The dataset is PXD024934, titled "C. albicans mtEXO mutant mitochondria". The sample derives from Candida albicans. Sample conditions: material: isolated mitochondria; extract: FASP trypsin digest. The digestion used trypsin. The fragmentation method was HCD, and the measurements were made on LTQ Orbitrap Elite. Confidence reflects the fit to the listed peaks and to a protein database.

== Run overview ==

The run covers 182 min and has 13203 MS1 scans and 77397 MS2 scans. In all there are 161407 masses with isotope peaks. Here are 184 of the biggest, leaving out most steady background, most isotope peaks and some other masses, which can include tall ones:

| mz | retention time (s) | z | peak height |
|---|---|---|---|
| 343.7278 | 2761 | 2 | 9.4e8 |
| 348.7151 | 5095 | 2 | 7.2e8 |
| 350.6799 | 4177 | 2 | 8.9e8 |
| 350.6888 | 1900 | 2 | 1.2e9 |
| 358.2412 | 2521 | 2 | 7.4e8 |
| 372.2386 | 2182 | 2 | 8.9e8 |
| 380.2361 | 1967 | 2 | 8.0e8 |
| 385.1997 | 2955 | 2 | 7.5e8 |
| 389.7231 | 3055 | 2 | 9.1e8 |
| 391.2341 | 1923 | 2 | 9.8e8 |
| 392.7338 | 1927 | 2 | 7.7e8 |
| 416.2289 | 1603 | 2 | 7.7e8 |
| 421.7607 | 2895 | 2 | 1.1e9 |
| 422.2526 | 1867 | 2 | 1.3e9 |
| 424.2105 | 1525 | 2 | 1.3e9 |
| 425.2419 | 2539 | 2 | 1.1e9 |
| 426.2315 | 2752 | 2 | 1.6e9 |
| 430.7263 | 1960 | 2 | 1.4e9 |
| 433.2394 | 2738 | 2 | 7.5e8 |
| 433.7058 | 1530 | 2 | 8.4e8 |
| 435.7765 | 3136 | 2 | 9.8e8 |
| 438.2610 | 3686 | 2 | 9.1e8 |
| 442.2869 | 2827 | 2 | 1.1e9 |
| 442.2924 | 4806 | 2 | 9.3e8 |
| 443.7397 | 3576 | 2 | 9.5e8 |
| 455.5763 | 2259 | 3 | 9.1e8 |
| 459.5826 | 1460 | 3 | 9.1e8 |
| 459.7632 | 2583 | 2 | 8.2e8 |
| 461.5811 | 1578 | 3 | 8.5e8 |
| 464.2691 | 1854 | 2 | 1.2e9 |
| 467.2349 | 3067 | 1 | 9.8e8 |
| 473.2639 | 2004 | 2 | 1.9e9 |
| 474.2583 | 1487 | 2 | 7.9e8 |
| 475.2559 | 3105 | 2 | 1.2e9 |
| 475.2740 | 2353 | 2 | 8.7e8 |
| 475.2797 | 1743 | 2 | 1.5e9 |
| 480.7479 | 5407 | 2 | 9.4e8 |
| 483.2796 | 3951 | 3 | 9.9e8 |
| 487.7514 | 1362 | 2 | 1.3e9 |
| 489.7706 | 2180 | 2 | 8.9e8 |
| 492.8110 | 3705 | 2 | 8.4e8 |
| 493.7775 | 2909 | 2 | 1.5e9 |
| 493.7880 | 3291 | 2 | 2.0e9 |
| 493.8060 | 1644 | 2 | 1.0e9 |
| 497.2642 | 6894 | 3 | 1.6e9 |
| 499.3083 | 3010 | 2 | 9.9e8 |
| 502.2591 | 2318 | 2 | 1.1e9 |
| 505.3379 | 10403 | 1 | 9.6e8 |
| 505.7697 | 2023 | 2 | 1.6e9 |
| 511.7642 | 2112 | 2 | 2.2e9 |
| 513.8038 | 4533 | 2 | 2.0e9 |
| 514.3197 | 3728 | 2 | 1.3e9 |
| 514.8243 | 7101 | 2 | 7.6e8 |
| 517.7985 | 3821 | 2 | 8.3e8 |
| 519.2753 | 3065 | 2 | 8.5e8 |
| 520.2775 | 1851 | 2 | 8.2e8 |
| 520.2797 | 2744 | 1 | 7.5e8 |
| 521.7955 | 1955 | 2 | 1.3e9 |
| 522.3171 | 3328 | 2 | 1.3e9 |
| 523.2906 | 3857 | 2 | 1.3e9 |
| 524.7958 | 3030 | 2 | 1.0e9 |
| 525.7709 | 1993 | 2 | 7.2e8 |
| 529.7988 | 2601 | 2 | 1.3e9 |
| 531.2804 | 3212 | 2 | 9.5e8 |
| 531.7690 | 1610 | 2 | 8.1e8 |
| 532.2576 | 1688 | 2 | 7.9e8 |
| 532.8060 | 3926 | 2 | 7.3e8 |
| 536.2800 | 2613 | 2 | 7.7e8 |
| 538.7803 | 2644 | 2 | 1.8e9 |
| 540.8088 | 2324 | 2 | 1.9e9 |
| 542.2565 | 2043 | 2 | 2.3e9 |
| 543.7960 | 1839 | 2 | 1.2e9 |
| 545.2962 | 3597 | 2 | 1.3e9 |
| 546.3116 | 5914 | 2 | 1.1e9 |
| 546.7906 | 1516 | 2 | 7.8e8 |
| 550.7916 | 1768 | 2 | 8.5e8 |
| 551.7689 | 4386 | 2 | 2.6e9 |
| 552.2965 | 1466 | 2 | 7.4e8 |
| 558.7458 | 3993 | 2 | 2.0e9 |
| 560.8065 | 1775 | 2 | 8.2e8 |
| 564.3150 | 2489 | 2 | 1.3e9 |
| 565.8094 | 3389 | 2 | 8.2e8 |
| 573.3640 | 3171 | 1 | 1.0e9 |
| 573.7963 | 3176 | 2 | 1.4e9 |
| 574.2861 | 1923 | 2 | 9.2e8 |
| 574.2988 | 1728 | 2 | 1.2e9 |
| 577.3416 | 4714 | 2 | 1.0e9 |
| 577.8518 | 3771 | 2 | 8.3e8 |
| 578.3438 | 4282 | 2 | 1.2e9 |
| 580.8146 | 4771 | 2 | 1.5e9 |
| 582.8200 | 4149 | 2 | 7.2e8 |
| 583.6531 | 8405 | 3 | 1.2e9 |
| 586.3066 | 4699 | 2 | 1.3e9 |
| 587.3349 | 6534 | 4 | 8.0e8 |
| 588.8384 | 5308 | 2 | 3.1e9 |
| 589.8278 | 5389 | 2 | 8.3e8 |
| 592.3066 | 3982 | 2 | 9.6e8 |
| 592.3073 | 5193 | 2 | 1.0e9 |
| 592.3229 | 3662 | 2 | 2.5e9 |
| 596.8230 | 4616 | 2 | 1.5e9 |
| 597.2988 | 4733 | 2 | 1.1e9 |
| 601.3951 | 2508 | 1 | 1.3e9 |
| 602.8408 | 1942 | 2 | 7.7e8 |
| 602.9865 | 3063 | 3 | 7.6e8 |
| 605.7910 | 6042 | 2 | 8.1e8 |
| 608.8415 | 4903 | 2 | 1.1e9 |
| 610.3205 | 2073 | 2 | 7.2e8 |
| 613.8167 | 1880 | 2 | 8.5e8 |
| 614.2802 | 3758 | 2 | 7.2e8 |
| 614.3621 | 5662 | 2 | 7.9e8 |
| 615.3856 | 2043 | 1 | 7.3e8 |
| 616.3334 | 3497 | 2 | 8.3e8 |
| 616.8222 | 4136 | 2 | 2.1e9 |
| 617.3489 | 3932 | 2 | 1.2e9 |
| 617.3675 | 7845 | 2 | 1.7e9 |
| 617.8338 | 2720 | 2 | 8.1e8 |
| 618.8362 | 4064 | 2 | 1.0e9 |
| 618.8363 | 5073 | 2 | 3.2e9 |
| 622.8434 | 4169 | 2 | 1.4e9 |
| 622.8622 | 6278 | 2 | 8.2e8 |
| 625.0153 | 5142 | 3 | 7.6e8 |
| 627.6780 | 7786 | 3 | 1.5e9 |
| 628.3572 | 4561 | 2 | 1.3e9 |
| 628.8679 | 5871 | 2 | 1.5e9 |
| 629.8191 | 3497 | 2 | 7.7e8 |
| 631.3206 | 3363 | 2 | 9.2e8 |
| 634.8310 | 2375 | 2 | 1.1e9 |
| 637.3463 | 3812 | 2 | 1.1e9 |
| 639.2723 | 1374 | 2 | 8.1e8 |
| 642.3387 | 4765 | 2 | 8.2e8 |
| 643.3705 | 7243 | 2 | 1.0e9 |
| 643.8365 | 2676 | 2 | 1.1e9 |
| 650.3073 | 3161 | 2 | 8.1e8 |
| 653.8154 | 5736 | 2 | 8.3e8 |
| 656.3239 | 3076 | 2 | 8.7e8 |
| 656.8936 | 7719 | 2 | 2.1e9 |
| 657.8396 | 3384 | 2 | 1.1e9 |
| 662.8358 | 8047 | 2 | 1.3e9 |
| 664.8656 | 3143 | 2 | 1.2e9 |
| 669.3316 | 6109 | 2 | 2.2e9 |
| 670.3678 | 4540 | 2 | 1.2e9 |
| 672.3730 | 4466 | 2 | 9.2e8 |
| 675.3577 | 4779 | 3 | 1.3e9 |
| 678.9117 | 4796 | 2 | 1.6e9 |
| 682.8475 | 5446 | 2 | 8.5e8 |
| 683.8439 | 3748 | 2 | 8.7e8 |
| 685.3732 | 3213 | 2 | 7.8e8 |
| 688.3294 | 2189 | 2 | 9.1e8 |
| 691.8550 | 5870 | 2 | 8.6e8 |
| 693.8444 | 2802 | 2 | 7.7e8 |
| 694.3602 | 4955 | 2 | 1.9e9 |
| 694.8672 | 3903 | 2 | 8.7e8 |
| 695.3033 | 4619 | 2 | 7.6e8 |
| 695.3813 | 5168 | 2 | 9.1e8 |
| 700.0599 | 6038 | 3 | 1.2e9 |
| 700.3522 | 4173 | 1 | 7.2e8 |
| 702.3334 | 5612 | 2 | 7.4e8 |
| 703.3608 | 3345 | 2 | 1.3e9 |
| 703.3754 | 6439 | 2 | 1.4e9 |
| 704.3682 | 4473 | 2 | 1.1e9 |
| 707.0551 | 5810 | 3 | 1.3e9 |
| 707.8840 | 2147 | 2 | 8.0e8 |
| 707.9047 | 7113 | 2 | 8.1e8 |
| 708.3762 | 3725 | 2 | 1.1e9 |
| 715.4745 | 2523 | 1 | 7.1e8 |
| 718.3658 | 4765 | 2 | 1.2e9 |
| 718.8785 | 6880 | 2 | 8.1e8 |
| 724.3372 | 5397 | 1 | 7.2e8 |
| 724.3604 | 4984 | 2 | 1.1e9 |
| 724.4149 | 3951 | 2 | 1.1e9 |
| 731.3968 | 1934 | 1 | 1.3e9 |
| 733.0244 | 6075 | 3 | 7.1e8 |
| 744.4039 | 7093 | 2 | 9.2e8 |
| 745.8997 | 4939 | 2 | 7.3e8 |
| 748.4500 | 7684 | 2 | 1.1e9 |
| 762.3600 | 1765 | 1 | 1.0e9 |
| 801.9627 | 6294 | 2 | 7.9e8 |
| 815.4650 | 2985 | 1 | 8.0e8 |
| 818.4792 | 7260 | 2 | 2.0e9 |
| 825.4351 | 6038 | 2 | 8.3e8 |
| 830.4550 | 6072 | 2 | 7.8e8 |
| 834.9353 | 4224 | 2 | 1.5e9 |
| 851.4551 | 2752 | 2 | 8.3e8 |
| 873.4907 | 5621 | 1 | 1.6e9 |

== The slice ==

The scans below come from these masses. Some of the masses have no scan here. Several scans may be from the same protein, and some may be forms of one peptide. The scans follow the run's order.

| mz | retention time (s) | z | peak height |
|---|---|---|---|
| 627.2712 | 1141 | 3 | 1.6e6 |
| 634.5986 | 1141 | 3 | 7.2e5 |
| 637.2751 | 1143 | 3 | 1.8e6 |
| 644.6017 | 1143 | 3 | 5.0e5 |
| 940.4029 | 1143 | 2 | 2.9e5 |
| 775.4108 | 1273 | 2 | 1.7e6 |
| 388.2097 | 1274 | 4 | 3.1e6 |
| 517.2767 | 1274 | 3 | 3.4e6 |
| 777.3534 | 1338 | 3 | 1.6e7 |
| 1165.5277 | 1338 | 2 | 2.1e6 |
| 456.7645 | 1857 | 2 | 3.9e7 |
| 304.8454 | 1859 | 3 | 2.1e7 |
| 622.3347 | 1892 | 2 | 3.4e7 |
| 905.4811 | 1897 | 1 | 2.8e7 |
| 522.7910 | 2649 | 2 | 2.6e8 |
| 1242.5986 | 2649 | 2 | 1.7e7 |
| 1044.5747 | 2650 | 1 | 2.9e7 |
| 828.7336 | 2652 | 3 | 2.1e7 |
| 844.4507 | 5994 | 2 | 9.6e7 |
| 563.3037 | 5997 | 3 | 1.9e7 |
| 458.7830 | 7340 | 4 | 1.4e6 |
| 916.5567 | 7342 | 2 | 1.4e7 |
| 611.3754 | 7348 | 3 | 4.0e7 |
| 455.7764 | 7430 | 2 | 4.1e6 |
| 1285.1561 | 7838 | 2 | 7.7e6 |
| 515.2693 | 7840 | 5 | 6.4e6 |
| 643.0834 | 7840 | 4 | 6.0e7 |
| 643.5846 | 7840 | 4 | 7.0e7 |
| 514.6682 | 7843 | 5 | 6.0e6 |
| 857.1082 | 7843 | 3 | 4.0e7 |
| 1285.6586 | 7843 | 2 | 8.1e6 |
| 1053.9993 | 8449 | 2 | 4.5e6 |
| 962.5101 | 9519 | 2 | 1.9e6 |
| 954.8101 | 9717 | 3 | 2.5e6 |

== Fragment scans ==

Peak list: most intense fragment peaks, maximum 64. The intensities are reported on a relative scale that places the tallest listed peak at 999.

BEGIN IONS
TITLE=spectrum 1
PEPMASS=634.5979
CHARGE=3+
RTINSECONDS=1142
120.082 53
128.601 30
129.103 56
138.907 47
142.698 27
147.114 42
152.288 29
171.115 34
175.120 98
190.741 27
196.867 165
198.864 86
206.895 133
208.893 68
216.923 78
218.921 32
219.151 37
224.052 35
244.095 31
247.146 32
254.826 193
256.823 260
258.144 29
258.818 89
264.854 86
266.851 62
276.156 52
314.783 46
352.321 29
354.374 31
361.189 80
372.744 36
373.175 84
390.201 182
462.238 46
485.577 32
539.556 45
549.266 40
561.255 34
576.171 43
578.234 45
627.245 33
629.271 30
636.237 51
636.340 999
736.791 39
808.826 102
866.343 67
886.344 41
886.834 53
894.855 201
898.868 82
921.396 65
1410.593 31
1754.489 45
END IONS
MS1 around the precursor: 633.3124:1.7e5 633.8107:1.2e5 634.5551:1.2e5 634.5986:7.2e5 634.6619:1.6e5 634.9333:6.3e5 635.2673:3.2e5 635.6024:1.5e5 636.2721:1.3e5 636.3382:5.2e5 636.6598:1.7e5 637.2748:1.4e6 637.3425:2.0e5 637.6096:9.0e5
Peptide candidates:
1. IGDGSGNDDKDEQSSAER with a sodium ion in place of a proton (+21.982 Da); the site is not settled [low, 40%]
Explained peaks: 171.115 (b2); 175.120 (y1); 258.144 (a3); 462.238 (y4); 539.556 (y15^3); 549.266 (y5); 736.791 (y13^2); 808.826 (y15^2); 866.343 (y16^2); 886.344 (y17-17^2); 894.855 (y17^2); 921.396 (y8)

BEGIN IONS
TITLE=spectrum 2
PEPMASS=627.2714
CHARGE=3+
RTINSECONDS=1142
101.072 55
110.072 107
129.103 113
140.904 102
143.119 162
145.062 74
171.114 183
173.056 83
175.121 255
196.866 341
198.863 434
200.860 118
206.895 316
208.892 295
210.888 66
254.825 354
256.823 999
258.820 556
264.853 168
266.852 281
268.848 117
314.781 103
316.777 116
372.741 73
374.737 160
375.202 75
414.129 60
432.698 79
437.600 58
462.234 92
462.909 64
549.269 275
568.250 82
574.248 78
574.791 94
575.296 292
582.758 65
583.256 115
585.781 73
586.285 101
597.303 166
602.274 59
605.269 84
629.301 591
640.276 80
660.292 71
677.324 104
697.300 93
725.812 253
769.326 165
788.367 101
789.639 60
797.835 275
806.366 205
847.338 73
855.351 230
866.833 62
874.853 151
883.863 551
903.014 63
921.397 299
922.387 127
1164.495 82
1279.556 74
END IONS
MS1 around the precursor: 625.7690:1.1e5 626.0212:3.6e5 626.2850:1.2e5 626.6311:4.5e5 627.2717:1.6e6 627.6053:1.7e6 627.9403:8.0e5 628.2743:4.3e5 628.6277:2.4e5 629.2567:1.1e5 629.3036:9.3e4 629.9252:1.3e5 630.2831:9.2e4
Peptide candidates:
1. IGDGSGNDDKDEQSSAER [high, 99%]
Explained peaks: 101.072 (Imm-Q); 143.119 (a2); 171.114 (b2); 175.121 (y1); 375.202 (y3); 462.234 (y4); 549.269 (y5); 574.248 (y10-17^2); 582.758 (y10^2); 583.256 (b7-18); 640.276 (y11^2); 660.292 (y6-17); 677.324 (y6); 697.300 (y12^2); 725.812 (y13^2); 769.326 (y14^2); 788.367 (y7-18); 797.835 (y15^2); 806.366 (y7); 855.351 (y16^2); 874.853 (y17-18^2); 883.863 (y17^2); 921.397 (y8); 1279.556 (y11)

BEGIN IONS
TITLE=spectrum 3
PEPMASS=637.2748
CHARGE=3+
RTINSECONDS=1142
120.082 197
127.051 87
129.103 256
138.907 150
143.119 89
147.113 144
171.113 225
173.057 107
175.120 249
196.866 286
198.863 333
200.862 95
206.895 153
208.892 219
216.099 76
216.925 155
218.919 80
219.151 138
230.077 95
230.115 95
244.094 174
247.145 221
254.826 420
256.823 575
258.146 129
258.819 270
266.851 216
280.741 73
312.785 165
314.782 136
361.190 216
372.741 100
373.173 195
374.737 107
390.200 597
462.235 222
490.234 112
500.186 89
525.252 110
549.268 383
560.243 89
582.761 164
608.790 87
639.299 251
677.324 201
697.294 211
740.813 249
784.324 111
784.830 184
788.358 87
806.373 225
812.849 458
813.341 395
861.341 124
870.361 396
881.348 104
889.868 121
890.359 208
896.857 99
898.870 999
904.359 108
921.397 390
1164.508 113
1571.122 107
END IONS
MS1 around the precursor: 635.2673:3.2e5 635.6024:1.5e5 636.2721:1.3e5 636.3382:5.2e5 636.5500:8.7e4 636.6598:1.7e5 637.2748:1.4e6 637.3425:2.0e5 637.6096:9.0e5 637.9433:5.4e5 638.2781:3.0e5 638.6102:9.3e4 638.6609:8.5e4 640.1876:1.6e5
Peptide candidates:
1. IGDGSSNDDKDEQSSAER [high, 99%]
Explained peaks: 143.119 (a2); 171.113 (b2); 173.057 (internal GD); 175.120 (y1); 216.099 (internal QS); 230.077 (internal ND); 258.146 (a3); 373.173 (internal KDE); 462.235 (y4); 525.252 (y9^2); 549.268 (y5); 582.761 (y10^2); 677.324 (y6); 697.294 (y12^2); 740.813 (y13^2); 784.324 (y14^2); 784.830 (y14^2 13C); 788.358 (y7-18); 806.373 (y7); 812.849 (y15^2); 861.341 (y16-18^2); 870.361 (y16^2); 889.868 (y17-18^2); 890.359 (y17-17^2); 898.870 (y17^2); 904.359 (y8-17); 921.397 (y8); 1164.508 (y10)

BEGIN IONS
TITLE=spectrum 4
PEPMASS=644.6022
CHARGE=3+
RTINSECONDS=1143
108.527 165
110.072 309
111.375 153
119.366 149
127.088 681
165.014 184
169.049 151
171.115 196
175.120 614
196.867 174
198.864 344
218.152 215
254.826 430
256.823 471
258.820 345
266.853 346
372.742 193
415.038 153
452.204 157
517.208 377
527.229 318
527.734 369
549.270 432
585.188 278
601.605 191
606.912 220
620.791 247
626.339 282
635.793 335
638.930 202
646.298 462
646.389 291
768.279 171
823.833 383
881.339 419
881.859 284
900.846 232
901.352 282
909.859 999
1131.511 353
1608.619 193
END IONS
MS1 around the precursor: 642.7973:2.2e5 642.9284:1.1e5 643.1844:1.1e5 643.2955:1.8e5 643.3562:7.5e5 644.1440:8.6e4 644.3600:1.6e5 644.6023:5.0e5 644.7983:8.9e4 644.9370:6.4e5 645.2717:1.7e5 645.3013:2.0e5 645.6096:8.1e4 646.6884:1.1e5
Peptide candidates:
1. IGDGSSNDDKDEQSSAER and a sodium ion in place of a proton (+21.982 Da), position not fixed by the fragments [low, 40%]
Explained peaks: 171.115 (b2); 175.120 (y1); 452.204 (y8-18^2); 549.270 (y5); 606.912 (y17^3); 638.930 (precursor-17^3); 768.279 (b8); 823.833 (y15^2); 881.339 (y16^2); 900.846 (y17-18^2); 901.352 (y17-17^2); 909.859 (y17^2)

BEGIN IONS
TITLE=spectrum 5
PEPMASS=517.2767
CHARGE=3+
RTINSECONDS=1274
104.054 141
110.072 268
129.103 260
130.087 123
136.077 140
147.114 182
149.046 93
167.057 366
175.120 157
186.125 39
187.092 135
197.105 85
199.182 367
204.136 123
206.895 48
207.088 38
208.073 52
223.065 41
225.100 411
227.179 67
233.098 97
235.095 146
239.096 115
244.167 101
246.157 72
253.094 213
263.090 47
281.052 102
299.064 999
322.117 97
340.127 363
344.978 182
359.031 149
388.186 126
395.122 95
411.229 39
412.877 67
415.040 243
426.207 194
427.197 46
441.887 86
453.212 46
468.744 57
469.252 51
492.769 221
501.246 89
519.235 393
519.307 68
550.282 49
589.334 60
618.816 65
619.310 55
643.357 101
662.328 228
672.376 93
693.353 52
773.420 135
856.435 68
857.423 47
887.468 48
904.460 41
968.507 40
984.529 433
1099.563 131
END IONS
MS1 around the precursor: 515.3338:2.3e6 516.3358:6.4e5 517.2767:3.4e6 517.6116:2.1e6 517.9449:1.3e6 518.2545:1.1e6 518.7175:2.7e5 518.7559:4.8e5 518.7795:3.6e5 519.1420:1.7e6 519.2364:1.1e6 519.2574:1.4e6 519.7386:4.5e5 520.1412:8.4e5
Peptide candidates:
1. IISHDPSQRPNTGK [high, 99%]
Explained peaks: 110.072 (Imm-H); 129.103 (y1-18); 130.087 (y1-17); 147.114 (y1); 186.125 (y2-18); 199.182 (a2); 204.136 (y2); 227.179 (b2); 322.117 (internal SHD-18); 340.127 (internal SHD); 412.877 (y11^3); 441.887 (y12^3); 453.212 (internal ISHD); 469.252 (internal PSQR); 492.769 (y9^2); 550.282 (y10^2); 618.816 (y11^2); 662.328 (y12^2); 672.376 (y6); 693.353 (b13-18^2); 887.468 (y8); 984.529 (y9); 1099.563 (y10)

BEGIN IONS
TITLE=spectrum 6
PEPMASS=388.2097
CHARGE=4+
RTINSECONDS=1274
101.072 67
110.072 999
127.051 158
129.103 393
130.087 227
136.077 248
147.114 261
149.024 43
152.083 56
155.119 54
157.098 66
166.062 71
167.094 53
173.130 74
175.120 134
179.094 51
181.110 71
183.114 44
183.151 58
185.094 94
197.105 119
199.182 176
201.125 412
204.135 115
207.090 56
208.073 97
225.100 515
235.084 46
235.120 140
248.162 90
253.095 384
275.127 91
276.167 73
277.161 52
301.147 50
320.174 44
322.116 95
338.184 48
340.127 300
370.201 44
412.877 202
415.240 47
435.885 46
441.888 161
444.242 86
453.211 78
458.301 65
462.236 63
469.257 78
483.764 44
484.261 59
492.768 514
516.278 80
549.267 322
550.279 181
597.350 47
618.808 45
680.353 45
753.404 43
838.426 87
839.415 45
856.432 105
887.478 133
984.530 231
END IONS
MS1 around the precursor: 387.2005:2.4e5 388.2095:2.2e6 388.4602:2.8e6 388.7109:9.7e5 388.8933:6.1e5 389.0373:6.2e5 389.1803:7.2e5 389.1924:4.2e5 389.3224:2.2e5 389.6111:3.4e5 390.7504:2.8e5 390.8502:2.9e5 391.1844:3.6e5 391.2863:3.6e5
The same neutral mass as scan 5, at another charge and at about the same time. Recurring here: that scan's y2, y8, y9, y9^2, y10^2, y11^2, y11^3 and y12^3.
Peptide candidates:
1. IISHDPSQRPNTGK [high, 99%]
Explained peaks: 101.072 (Imm-Q); 110.072 (Imm-H); 129.103 (y1-18); 130.087 (y1-17); 147.114 (y1); 199.182 (a2); 204.135 (y2); 320.174 (internal ISH-18); 322.116 (internal SHD-18); 338.184 (internal ISH); 340.127 (internal SHD); 412.877 (y11^3); 441.888 (y12^3); 444.242 (y8^2); 453.211 (internal ISHD); 469.257 (internal PSQR); 483.764 (y9-18^2); 492.768 (y9^2); 516.278 (y5); 550.279 (y10^2); 618.808 (y11^2); 680.353 (internal PSQRPN); 887.478 (y8); 984.530 (y9)

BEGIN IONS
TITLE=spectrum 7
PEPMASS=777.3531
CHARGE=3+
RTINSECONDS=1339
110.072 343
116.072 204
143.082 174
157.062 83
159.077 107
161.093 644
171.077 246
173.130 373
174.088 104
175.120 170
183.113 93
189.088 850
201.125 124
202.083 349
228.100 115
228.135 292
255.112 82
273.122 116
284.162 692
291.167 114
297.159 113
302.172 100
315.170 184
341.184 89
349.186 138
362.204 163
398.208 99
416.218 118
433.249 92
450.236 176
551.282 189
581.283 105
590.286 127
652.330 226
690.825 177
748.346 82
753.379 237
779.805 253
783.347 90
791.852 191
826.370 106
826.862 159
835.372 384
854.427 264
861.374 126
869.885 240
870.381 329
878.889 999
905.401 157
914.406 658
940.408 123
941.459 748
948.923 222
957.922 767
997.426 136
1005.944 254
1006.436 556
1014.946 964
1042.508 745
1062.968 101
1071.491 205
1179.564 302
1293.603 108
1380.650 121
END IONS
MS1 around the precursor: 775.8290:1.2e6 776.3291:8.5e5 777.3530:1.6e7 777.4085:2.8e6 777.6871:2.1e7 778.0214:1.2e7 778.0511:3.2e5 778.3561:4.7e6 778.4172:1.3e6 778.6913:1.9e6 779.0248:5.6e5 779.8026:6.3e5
Peptide candidates:
1. TSINSASSSDSNHTSTTTTTSSR [high, 99%]
Explained peaks: 110.072 (Imm-H); 159.077 (internal SA); 161.093 (a2); 171.077 (b2-18); 173.130 (internal SI-28); 174.088 (internal NS-28); 175.120 (y1); 183.113 (internal SI-18); 189.088 (b2); 201.125 (internal SI); 202.083 (internal NS); 228.135 (internal IN); 255.112 (internal NSA-18); 273.122 (internal NSA); 284.162 (b3-18); 297.159 (internal SIN-18); 302.172 (b3); 315.170 (internal SIN); 349.186 (y3); 398.208 (b4-18); 416.218 (b4); 450.236 (y4); 551.282 (y5); 581.283 (y11-18^2); 590.286 (y11^2); 652.330 (y6); 690.825 (y13^2); 748.346 (b8); 753.379 (y7); 783.347 (y15-17^2); 791.852 (y15^2); 826.370 (y16-18^2); 826.862 (y16-17^2); 854.427 (y8); 869.885 (y17-18^2); 870.381 (y17-17^2); 878.889 (y17^2); 905.401 (y18-18^2); 914.406 (y18^2); 941.459 (y9); 948.923 (y19-18^2); 957.922 (y19^2); 1005.944 (y20-18^2); 1006.436 (y20-17^2); 1014.946 (y20^2); 1042.508 (y10); 1062.968 (y21-17^2); 1071.491 (y21^2); 1179.564 (y11); 1293.603 (y12); 1380.650 (y13)

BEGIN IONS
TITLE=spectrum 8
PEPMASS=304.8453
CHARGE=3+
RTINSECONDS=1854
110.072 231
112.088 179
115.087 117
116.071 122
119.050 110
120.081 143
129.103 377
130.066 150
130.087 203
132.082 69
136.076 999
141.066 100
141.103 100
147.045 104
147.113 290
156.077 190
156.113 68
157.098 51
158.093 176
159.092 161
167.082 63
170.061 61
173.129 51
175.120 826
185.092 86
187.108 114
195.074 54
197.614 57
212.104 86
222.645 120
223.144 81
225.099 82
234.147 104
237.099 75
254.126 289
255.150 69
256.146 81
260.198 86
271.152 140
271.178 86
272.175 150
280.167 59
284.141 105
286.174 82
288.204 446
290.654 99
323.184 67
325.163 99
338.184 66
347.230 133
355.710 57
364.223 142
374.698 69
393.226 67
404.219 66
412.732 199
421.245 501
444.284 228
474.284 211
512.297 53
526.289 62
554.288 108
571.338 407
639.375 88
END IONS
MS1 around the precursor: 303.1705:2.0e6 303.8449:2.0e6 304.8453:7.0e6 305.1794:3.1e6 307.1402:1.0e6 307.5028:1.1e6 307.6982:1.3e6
Peptide candidates:
1. ANRPWLR [high, 99%]
Explained peaks: 112.088 (Imm-R-17); 158.093 (a2); 159.092 (Imm-W); 175.120 (y1); 271.178 (y2-17); 286.174 (y4^2); 288.204 (y2); 325.163 (b3-17); 355.710 (y5-17^2); 364.223 (y5^2); 412.732 (y6-17^2); 421.245 (y6^2); 474.284 (y3); 554.288 (internal NRPW); 571.338 (y4)

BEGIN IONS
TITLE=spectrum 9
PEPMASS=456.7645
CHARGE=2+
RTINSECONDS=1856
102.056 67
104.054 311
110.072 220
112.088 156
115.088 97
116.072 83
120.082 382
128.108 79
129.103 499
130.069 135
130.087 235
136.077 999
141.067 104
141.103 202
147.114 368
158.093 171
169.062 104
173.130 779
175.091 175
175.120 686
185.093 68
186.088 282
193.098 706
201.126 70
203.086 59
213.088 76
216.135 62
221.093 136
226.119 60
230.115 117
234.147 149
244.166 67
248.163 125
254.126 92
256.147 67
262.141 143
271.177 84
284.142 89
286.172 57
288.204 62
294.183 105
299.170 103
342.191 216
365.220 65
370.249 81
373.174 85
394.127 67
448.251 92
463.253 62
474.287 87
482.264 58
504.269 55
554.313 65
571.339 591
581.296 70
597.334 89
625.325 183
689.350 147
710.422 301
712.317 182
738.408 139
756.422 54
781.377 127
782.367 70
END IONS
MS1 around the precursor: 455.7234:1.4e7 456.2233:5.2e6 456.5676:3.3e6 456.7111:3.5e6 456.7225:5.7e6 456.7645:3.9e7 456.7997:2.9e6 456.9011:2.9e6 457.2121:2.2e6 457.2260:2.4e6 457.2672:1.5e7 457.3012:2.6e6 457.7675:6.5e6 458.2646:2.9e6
The same neutral mass as scan 8, at another charge and at about the same time. The peaks in common include that scan's y1, y2, y3, y4 and y4^2.
Peptide candidates:
1. ANRPWLR [high, 99%]
Explained peaks: 112.088 (Imm-R-17); 158.093 (a2); 169.062 (b2-17); 175.120 (y1); 186.088 (b2); 271.177 (y2-17); 286.172 (y4^2); 288.204 (y2); 342.191 (b3); 448.251 (precursor-17^2); 474.287 (y3); 554.313 (y4-17); 571.339 (y4); 597.334 (a5); 625.325 (b5); 738.408 (b6)

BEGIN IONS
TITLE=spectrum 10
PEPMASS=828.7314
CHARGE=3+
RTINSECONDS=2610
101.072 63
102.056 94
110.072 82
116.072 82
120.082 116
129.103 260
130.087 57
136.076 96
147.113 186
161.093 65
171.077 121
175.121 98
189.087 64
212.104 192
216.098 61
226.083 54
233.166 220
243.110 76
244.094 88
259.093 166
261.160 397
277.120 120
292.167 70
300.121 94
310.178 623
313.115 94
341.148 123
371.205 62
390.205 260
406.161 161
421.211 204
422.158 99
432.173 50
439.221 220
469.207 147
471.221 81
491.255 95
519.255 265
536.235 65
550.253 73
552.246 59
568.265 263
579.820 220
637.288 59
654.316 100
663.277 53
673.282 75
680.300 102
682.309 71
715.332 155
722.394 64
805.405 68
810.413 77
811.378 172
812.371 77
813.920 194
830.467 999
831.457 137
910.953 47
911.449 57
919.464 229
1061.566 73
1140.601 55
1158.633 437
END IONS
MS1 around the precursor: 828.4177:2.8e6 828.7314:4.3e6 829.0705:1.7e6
Peptide candidates:
1. STENSQPNPNEQPPLEHTLSHK [fairly high, 90%]
Explained peaks: 101.072 (Imm-Q); 102.056 (Imm-E); 110.072 (Imm-H); 129.103 (y1-18); 130.087 (y1-17); 147.113 (y1); 161.093 (a2); 171.077 (b2-18); 189.087 (b2); 300.121 (b3-18); 341.148 (internal PNE); 371.205 (y3); 432.173 (b4); 469.207 (internal PNEQ); 552.246 (internal PNPNE); 579.820 (y10^2); 680.300 (internal PNPNEQ); 722.394 (y6); 805.405 (y14-17^2); 813.920 (y14^2); 910.953 (y16-17^2); 911.449 (y16-17^2 13C); 919.464 (y16^2); 1061.566 (y9); 1140.601 (y10-18); 1158.633 (y10)

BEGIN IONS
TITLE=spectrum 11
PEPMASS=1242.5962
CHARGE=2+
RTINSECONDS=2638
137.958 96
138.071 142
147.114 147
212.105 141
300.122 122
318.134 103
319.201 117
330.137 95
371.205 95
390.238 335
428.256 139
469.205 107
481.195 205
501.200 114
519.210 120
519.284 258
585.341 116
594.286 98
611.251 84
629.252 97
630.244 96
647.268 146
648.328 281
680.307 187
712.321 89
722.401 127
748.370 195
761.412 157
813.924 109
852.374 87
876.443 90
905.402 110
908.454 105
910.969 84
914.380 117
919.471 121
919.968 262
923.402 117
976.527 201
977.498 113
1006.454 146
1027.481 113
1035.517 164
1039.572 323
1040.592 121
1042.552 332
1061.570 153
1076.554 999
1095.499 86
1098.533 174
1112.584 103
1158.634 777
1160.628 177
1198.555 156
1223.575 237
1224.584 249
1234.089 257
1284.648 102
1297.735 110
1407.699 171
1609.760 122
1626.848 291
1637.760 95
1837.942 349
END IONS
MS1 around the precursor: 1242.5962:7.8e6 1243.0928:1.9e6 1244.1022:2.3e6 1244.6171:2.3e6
The same neutral mass as scan 10, in a different charge state and at about the same time. The peaks in common include that scan's y1, y3, y6, y9, y10, y14^2 and y16^2.
Peptide candidates:
1. STENSQPNPNEQPPLEHTLSHK [fairly high, 90%]
Explained peaks: 147.114 (y1); 300.122 (b3-18); 318.134 (b3); 371.205 (y3); 469.205 (internal PNEQ); 501.200 (b5-18); 519.210 (b5); 585.341 (y5); 629.252 (b6-18); 630.244 (b6-17); 647.268 (b6); 680.307 (internal PNPNEQ); 722.401 (y6); 813.924 (y14^2); 910.969 (y16-17^2); 919.471 (y16^2); 919.968 (y16^2 13C); 1061.570 (y9); 1158.634 (y10); 1234.089 (precursor-17^2); 1626.848 (y14); 1837.942 (y16)

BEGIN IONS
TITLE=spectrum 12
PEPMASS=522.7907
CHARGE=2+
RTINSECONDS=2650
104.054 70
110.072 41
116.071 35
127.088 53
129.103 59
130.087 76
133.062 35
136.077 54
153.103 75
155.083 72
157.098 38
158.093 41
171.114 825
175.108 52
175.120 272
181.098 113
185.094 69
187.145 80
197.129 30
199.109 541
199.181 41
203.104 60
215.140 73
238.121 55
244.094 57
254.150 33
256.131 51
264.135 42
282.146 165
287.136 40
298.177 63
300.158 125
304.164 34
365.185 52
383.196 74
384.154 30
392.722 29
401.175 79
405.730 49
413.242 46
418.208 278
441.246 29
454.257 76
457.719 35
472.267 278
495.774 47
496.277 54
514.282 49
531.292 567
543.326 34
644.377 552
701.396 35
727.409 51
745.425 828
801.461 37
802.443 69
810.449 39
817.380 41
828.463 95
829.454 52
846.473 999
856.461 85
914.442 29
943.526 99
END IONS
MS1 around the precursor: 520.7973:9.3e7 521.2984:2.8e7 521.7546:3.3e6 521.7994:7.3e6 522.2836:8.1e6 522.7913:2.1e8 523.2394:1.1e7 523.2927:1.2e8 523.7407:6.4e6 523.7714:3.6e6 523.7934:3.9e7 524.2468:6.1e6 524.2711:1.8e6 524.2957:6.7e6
Peptide candidates:
1. TPTTLINER [high, 99%]
Explained peaks: 158.093 (y1-17); 171.114 (a2); 175.108 (internal TT-28); 175.120 (y1); 181.098 (b2-18); 185.094 (internal TT-18); 187.145 (internal TL-28); 197.129 (internal TL-18); 199.109 (b2); 203.104 (internal TT); 215.140 (internal TL); 244.094 (internal NE); 282.146 (b3-18); 287.136 (y2-17); 300.158 (b3); 304.164 (y2); 383.196 (b4-18); 413.242 (internal PTTL); 418.208 (y3); 472.267 (y8^2); 496.277 (b5-18); 531.292 (y4); 644.377 (y5); 727.409 (y6-18); 745.425 (y6); 828.463 (y7-18); 829.454 (y7-17); 846.473 (y7); 943.526 (y8)

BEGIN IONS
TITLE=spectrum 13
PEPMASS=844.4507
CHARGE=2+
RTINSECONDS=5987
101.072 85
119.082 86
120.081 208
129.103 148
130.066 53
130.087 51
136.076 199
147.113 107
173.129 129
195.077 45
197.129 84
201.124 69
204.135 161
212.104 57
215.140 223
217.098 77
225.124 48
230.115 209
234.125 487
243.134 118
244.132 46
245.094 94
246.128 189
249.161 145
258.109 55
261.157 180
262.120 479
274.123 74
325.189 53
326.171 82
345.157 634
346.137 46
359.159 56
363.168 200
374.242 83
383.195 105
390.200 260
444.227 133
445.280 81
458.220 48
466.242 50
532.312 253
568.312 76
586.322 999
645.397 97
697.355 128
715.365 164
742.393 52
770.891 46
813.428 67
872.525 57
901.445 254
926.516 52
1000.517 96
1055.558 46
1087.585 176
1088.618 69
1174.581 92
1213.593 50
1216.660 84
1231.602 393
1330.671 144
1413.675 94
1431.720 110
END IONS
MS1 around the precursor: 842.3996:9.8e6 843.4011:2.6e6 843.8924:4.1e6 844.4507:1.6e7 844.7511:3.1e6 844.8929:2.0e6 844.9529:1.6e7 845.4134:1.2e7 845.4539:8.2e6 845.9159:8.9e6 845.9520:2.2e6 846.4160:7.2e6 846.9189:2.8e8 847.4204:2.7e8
Peptide candidates:
1. ELTQESQNLISALNK [high, 99%]
Explained peaks: 101.072 (Imm-Q); 129.103 (y1-18); 130.087 (y1-17); 147.113 (y1); 215.140 (a2); 225.124 (b2-18); 243.134 (b2); 244.132 (y2-17); 261.157 (y2); 326.171 (b3-18); 374.242 (y3); 445.280 (y4); 532.312 (y5); 645.397 (y6); 872.525 (y8); 1216.660 (y11)

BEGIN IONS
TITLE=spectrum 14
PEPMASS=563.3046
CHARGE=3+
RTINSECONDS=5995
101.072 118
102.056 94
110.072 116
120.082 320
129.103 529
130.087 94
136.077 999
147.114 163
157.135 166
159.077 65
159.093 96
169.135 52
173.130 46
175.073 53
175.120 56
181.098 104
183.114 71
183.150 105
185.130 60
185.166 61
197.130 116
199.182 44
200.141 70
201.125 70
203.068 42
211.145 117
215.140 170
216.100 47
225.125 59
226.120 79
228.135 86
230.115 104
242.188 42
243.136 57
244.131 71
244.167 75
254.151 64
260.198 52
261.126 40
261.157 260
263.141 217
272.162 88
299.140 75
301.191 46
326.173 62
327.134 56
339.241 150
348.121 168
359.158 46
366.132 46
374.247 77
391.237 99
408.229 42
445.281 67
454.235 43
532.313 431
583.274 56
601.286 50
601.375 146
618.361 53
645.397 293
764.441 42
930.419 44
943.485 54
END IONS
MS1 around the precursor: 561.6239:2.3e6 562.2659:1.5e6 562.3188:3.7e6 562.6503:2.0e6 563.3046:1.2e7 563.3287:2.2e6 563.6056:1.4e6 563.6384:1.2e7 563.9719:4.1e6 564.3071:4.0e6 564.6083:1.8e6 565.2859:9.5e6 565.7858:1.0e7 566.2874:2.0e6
The same neutral mass as scan 13, at another charge and at about the same time. Recurring here: that scan's b2, y1, y2, y3, y4, y5 and y6.
Peptide candidates:
1. ELTQESQNLISALNK [high, 99%]
Explained peaks: 101.072 (Imm-Q); 102.056 (a1); 129.103 (y1-18); 130.087 (y1-17); 147.114 (y1); 215.140 (a2); 225.125 (b2-18); 243.136 (b2); 244.131 (y2-17); 254.151 (internal ISA-18); 261.157 (y2); 272.162 (internal ISA); 326.173 (b3-18); 359.158 (internal TQE); 374.247 (y3); 445.281 (y4); 454.235 (b4-18); 532.313 (y5); 583.274 (b5-18); 601.286 (b5); 645.397 (y6); 930.419 (b8)

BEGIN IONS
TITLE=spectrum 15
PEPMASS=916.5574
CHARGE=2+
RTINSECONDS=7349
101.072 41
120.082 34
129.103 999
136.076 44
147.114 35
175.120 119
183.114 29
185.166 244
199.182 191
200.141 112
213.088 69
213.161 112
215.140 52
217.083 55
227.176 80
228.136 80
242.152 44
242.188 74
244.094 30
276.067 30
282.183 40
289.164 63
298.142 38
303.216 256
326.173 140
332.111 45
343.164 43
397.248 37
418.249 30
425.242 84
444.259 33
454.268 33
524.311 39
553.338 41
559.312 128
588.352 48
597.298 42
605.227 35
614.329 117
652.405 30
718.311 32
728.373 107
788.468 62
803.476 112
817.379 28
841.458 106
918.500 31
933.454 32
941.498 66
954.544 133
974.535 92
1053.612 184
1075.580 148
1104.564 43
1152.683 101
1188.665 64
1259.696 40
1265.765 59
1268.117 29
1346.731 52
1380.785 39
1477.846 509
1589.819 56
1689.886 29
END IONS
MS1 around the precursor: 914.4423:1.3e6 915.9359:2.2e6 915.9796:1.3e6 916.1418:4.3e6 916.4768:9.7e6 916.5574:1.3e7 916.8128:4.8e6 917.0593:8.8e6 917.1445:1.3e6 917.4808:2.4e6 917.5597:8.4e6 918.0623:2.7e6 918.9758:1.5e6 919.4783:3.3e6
Peptide candidates:
1. IIKPDLVVLLNPVENR [high, 99%]
Explained peaks: 175.120 (y1); 199.182 (a2); 227.176 (b2); 289.164 (y2); 326.173 (internal PDL); 343.164 (internal VEN); 425.242 (internal PDLV); 454.268 (internal IKPD); 524.311 (internal PDLVV); 597.298 (y5-17); 614.329 (y5); 728.373 (y6); 803.476 (y14^2); 841.458 (y7); 954.544 (y8); 1053.612 (y9); 1152.683 (y10); 1265.765 (y11); 1380.785 (y12); 1477.846 (y13)

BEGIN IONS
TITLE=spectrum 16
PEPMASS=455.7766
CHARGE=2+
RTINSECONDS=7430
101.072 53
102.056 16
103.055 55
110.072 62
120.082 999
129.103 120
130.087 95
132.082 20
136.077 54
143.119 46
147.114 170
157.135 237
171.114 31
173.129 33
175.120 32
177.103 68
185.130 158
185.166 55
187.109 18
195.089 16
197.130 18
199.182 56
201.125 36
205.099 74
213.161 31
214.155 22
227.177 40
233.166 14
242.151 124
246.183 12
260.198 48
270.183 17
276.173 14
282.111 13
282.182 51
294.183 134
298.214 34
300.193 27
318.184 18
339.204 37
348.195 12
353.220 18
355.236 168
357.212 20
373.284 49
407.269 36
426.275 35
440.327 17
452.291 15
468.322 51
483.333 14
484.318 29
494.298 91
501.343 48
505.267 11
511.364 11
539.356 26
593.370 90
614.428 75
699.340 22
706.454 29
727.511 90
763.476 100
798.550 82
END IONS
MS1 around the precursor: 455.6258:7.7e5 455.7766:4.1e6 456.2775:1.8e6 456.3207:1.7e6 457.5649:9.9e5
Peptide candidates:
1. FGIVSLFK [high, 99%]
Explained peaks: 120.082 (Imm-F); 129.103 (y1-18); 130.087 (y1-17); 143.119 (internal GI-28); 147.114 (y1); 171.114 (internal GI); 173.129 (internal SL-28); 177.103 (a2); 185.166 (internal IV-28); 187.109 (internal VS); 201.125 (internal SL); 205.099 (b2); 213.161 (internal IV); 270.183 (internal GIV); 276.173 (y2-18); 282.182 (internal IVS-18); 294.183 (y2); 300.193 (internal IVS); 318.184 (b3); 348.195 (internal SLF); 407.269 (y3); 494.298 (y4); 593.370 (y5); 706.454 (y6); 763.476 (y7)
Probable second peptide in the scan: LALLQLIK/2 at m/z 456.32, with 185.130 (b2); 260.198 (y2); 298.214 (b3); 373.284 (y3); 501.343 (y4); 539.356 (b5); 614.428 (y5); 727.511 (y6); 798.550 (y7)

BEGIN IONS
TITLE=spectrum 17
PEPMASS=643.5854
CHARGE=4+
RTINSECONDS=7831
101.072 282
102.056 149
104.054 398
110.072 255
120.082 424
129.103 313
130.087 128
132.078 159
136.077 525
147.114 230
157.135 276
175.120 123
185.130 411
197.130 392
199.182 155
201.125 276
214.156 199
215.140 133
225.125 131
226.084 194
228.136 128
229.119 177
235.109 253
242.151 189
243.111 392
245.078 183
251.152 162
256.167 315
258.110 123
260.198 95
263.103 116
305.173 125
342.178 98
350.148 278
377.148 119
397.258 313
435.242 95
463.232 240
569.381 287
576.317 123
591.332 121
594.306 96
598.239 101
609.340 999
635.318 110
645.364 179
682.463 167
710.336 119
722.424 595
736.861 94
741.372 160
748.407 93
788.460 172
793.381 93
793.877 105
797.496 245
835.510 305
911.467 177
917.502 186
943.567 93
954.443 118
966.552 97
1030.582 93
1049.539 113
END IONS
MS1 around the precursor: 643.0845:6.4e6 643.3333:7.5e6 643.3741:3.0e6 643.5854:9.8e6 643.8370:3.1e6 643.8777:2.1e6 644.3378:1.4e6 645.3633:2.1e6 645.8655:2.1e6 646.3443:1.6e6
Peptide candidates:
1. QLDEELKDYLNQNMILPDHLK as its M+2 isotope [fairly high, 90%]
Explained peaks: 101.072 (a1); 102.056 (Imm-E); 104.054 (Imm-M); 110.072 (Imm-H); 129.103 (y1-18); 130.087 (y1-17); 136.077 (Imm-Y); 147.114 (y1); 201.125 (internal LD-28); 214.156 (a2); 225.125 (b2-17); 228.136 (internal LN); 229.119 (internal LD); 242.151 (b2); 243.111 (internal NQ); 245.078 (internal DE); 251.152 (internal HL); 260.198 (y2); 305.173 (y5^2); 350.148 (internal PDH); 397.258 (y3); 463.232 (internal LPDH); 591.332 (y5-18); 598.239 (b5-17); 609.340 (y5); 710.336 (b6-18); 722.424 (y6); 793.381 (b13-18^2); 793.877 (b13-17^2); 835.510 (y7); 954.443 (b8-17); 966.552 (y8)

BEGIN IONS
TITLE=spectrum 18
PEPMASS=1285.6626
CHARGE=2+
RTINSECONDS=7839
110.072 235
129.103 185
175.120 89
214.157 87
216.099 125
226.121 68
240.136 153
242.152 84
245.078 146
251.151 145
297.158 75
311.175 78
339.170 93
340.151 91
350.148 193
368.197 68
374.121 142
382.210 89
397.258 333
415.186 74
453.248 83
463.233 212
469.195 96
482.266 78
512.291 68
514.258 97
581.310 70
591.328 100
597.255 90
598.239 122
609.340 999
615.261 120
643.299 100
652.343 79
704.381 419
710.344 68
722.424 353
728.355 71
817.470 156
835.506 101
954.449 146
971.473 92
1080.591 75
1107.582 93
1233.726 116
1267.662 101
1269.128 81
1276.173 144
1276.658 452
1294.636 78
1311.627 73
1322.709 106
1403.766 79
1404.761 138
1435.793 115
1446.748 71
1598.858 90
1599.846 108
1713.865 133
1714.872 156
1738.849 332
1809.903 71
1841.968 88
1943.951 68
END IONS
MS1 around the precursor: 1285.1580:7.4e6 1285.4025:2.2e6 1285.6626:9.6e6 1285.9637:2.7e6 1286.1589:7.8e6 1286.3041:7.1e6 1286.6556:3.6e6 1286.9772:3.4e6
Peptide candidates:
1. QLDEELKDYLNQNMILPDHLK as its M+1 isotope [high, 99%]
Explained peaks: 110.072 (Imm-H); 129.103 (y1-18); 214.157 (a2); 242.152 (b2); 245.078 (internal DE); 251.151 (internal HL); 339.170 (b3-18); 340.151 (b3-17); 350.148 (internal PDH); 374.121 (internal DEE); 397.258 (y3); 463.233 (internal LPDH); 469.195 (b4-17); 512.291 (y4); 591.328 (y5-18); 597.255 (b5-18); 598.239 (b5-17); 609.340 (y5); 615.261 (b5); 710.344 (b6-18); 722.424 (y6); 728.355 (b6); 835.506 (y7); 954.449 (b8-17); 971.473 (b8); 1080.591 (y9); 1276.173 (precursor-18^2); 1276.658 (precursor-17^2); 1322.709 (y11); 1435.793 (y12); 1598.858 (y13); 1713.865 (y14); 1714.872 (y14 13C); 1841.968 (y15); 1943.951 (b16-17)

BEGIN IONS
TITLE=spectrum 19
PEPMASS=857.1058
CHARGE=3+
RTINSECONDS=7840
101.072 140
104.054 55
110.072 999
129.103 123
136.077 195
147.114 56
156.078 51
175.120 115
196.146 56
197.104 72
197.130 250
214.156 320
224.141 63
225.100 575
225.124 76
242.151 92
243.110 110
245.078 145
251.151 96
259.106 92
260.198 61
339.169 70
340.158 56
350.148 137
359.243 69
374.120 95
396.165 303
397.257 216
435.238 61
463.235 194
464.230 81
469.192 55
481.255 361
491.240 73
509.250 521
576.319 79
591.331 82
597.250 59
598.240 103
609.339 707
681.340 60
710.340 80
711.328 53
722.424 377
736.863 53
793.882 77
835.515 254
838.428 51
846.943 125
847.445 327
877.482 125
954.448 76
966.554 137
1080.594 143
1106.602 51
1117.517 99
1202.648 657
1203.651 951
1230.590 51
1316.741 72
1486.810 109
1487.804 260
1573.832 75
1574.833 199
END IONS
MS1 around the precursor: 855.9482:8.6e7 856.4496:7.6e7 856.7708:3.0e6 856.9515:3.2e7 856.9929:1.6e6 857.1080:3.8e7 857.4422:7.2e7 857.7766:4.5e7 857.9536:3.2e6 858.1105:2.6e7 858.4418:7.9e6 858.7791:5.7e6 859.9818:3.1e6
Peptide candidates:
1. QLDEELKDYLNQNMILPDHLK [high, 99%]
Explained peaks: 101.072 (a1); 104.054 (Imm-M); 110.072 (Imm-H); 129.103 (y1-18); 136.077 (Imm-Y); 147.114 (y1); 214.156 (a2); 224.141 (b2-18); 225.124 (b2-17); 242.151 (b2); 243.110 (internal NQ); 245.078 (internal DE); 251.151 (internal HL); 260.198 (y2); 339.169 (b3-18); 350.148 (internal PDH); 374.120 (internal DEE); 397.257 (y3); 463.235 (internal LPDH); 469.192 (b4-17); 591.331 (y5-18); 597.250 (b5-18); 598.240 (b5-17); 609.339 (y5); 681.340 (b11^2); 710.340 (b6-18); 711.328 (b6-17); 722.424 (y6); 793.882 (b13-17^2); 835.515 (y7); 838.428 (b7-18); 954.448 (b8-17); 966.554 (y8); 1080.594 (y9); 1117.517 (b9-17); 1230.590 (b10-17)
Probable second peptide in the scan: HSGNIPLDEIFEIAR/2 at m/z 855.95, with 175.120 (y1); 225.100 (b2); 359.243 (y3); 396.165 (b4); 509.250 (b5); 877.482 (y7); 1202.648 (y10); 1573.832 (y14)

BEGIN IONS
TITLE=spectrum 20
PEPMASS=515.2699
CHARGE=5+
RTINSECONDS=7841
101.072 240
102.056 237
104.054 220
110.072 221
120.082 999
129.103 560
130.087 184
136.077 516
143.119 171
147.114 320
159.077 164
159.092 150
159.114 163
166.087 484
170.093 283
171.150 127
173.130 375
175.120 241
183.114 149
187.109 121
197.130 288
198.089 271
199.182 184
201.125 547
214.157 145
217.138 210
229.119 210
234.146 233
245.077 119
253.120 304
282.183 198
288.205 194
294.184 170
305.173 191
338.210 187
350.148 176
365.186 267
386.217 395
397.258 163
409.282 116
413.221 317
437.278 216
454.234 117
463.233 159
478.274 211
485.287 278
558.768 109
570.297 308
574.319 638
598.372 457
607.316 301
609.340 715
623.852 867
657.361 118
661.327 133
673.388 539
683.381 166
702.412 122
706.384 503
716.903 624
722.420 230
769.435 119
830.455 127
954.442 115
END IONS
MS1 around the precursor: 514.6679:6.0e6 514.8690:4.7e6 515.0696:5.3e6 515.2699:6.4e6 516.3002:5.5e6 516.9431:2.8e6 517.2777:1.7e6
Peptide candidates:
1. QLDEELKDYLNQNMILPDHLK as its M+3 isotope [low, 55%]
Explained peaks: 101.072 (a1); 102.056 (Imm-E); 104.054 (Imm-M); 110.072 (Imm-H); 129.103 (y1-18); 130.087 (y1-17); 136.077 (Imm-Y); 147.114 (y1); 214.157 (a2); 305.173 (y5^2); 397.258 (y3); 558.768 (b9-18^2); 609.340 (y5); 722.420 (y6); 954.442 (b8-17)

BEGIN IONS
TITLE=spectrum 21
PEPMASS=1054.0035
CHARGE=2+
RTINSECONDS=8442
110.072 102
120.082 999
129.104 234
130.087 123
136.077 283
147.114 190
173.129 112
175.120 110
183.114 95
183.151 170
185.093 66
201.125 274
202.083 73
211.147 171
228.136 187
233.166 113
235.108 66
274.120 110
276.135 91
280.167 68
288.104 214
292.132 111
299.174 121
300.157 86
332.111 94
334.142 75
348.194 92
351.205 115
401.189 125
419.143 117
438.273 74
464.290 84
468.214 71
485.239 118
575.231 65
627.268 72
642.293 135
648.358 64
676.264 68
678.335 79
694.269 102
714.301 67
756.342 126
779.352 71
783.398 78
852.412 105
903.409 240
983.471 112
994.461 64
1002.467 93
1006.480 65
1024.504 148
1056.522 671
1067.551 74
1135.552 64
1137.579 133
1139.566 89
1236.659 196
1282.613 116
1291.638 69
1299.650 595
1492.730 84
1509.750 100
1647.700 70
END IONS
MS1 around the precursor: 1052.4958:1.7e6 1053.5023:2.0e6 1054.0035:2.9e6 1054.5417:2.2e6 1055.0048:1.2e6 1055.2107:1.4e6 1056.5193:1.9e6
Peptide candidates: no peptide assigned

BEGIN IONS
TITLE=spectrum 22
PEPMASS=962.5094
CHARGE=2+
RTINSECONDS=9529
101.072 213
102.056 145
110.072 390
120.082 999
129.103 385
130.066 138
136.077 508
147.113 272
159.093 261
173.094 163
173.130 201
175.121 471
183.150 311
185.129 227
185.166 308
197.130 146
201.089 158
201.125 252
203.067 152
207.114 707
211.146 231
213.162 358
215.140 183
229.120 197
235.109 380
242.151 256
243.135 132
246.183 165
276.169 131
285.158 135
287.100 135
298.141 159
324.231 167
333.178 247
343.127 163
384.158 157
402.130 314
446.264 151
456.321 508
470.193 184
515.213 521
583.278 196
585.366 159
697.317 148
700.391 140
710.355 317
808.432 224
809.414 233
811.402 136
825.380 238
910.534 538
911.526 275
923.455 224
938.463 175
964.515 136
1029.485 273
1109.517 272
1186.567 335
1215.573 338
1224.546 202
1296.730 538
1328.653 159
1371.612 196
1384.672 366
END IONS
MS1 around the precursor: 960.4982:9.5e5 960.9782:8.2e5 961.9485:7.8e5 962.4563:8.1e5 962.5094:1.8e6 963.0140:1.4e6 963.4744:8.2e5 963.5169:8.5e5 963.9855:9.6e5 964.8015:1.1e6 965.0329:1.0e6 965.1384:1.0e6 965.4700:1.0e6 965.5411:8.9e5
Peptide candidates:
1. DDGNLIWSLPIDEPLVK [high, 99%]
Explained peaks: 102.056 (Imm-E); 129.103 (y1-18); 147.113 (y1); 159.093 (Imm-W); 203.067 (a2); 246.183 (y2); 285.158 (internal GNL); 287.100 (internal DGN); 324.231 (internal LPI); 402.130 (b4); 456.321 (y4); 515.213 (b5); 585.366 (y5); 700.391 (y6); 910.534 (y8); 1296.730 (y11)
Probable second peptide in the scan: SFSDTGIWGYYAEIADK/2 at m/z 961.95, with 235.109 (b2); 333.178 (y3); 446.264 (y4); 809.414 (y7); 1215.573 (y10); 1328.653 (y11)

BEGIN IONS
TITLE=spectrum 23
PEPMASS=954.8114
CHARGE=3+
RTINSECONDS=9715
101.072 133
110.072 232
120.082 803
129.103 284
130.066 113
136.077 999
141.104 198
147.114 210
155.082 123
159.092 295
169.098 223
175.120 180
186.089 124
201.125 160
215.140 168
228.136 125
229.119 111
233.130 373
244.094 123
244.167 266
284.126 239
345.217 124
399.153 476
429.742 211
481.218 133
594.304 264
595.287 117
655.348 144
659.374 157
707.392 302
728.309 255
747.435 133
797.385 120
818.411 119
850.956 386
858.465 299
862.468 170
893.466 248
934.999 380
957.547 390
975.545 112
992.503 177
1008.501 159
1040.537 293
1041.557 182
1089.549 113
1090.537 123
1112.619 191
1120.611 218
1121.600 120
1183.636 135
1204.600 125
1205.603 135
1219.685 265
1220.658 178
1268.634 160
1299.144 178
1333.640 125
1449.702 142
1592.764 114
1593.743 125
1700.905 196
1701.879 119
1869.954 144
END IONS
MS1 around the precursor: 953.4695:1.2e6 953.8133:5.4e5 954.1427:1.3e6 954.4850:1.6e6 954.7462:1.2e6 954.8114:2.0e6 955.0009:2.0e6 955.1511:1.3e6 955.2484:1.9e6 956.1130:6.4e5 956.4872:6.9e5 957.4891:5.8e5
Peptide candidates:
1. SAAHNILWFVEPYQDGTLYYFTPK as its M+2 isotope [low, 55%]
2. SAAHNILWFVEPYQ[Deamidated]DGTLYYFTPK as its M+1 isotope [low, 40%]
Explained peaks, taking the likeliest candidate: 101.072 (Imm-Q); 110.072 (Imm-H); 120.082 (Imm-F); 129.103 (y1-18); 136.077 (Imm-Y); 147.114 (y1); 159.092 (Imm-W); 244.167 (y2); 345.217 (y3); 481.218 (b5); 594.304 (b6); 655.348 (y5); 707.392 (b7); 818.411 (y6); 893.466 (b8); 1040.537 (b9); 1121.600 (b10-18); 1204.600 (y10); 1205.603 (y10 13C); 1268.634 (b11); 1592.764 (y13)

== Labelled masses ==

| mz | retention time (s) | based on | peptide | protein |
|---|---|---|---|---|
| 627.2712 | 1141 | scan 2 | IGDGSGNDDKDEQSSAER | IRE1 |
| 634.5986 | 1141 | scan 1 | IGDGSGNDDKDEQSSAER plus a sodium ion in place of a proton (+21.982 Da), site not determined (only a guess) | IRE1, if the peptide is right |
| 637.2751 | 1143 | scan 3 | IGDGSSNDDKDEQSSAER | a variant or close relative of IRE1 |
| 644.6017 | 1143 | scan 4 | IGDGSSNDDKDEQSSAER plus a sodium ion in place of a proton (+21.982 Da), site not determined (only a guess) | a variant or close relative of IRE1, if the peptide is right |
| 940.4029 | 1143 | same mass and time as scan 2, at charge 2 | IGDGSGNDDKDEQSSAER | IRE1 |
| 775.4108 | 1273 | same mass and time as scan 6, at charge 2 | IISHDPSQRPNTGK | IRE1 |
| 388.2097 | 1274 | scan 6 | IISHDPSQRPNTGK | IRE1 |
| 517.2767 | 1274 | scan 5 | IISHDPSQRPNTGK | IRE1 |
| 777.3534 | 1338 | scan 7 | TSINSASSSDSNHTSTTTTTSSR | a variant or close relative of Mitochondrial 37S ribosomal protein MRP4 (A0A1D8PQ89) |
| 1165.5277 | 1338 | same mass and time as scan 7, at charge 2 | TSINSASSSDSNHTSTTTTTSSR | a variant or close relative of Mitochondrial 37S ribosomal protein MRP4 (A0A1D8PQ89) |
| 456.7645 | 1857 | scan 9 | ANRPWLR | Mitochondrial 37S ribosomal protein MRP4 (A0A1D8PQ89) |
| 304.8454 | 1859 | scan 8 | ANRPWLR | Mitochondrial 37S ribosomal protein MRP4 (A0A1D8PQ89) |
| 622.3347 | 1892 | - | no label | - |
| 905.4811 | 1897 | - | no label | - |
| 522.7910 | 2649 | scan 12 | TPTTLINER | Mitochondrial 37S ribosomal protein MRP4 (A0A1D8PQ89) |
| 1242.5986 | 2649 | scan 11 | STENSQPNPNEQPPLEHTLSHK | Mitochondrial 37S ribosomal protein MRP4 (A0A1D8PQ89) |
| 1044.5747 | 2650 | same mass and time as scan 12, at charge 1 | TPTTLINER | Mitochondrial 37S ribosomal protein MRP4 (A0A1D8PQ89) |
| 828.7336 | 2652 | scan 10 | STENSQPNPNEQPPLEHTLSHK | Mitochondrial 37S ribosomal protein MRP4 (A0A1D8PQ89) |
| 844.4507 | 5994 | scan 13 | ELTQESQNLISALNK | Mitochondrial 37S ribosomal protein MRP4 (A0A1D8PQ89) |
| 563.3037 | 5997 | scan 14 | ELTQESQNLISALNK | Mitochondrial 37S ribosomal protein MRP4 (A0A1D8PQ89) |
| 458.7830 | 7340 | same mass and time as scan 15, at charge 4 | IIKPDLVVLLNPVENR | a variant or close relative of Mitochondrial 37S ribosomal protein MRP4 (A0A1D8PQ89) |
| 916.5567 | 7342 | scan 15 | IIKPDLVVLLNPVENR | a variant or close relative of Mitochondrial 37S ribosomal protein MRP4 (A0A1D8PQ89) |
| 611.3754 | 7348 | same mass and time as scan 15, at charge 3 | IIKPDLVVLLNPVENR | a variant or close relative of Mitochondrial 37S ribosomal protein MRP4 (A0A1D8PQ89) |
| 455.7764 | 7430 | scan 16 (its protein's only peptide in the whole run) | FGIVSLFK | SIP3 (rests on one peptide) |
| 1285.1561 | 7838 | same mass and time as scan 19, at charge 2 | QLDEELKDYLNQNMILPDHLK | Mitochondrial 37S ribosomal protein MRP4 (A0A1D8PQ89) |
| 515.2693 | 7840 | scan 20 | QLDEELKDYLNQNMILPDHLK as its M+3 isotope (uncertain) | Mitochondrial 37S ribosomal protein MRP4 (A0A1D8PQ89), if the peptide is right |
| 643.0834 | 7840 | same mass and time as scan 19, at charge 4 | QLDEELKDYLNQNMILPDHLK | Mitochondrial 37S ribosomal protein MRP4 (A0A1D8PQ89) |
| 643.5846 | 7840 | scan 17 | QLDEELKDYLNQNMILPDHLK as its M+2 isotope | Mitochondrial 37S ribosomal protein MRP4 (A0A1D8PQ89) |
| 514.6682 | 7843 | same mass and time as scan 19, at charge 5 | QLDEELKDYLNQNMILPDHLK | Mitochondrial 37S ribosomal protein MRP4 (A0A1D8PQ89) |
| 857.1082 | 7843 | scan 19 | QLDEELKDYLNQNMILPDHLK | Mitochondrial 37S ribosomal protein MRP4 (A0A1D8PQ89) |
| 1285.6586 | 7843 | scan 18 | QLDEELKDYLNQNMILPDHLK as its M+1 isotope | Mitochondrial 37S ribosomal protein MRP4 (A0A1D8PQ89) |
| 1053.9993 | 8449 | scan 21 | no label | - |
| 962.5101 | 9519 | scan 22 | DDGNLIWSLPIDEPLVK | IRE1 |
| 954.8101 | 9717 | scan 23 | SAAHNILWFVEPYQDGTLYYFTPK as its M+2 isotope (uncertain) | IRE1 |

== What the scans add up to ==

- Scans 2, 3, 5, 6, 22 and 23: 5 peptides of non-specific serine/threonine protein kinase (IRE1, A0A1D8PE76) or of its close relatives. Scans 1 and 4 may belong here too.
- Scans 7, 8, 9, 10, 11, 12, 13, 14, 15, 17, 18 and 19: 7 peptides of Mitochondrial 37S ribosomal protein MRP4 (CAALFM_C603730CA, A0A1D8PQ89) or of its close relatives. Scan 20 may belong here too.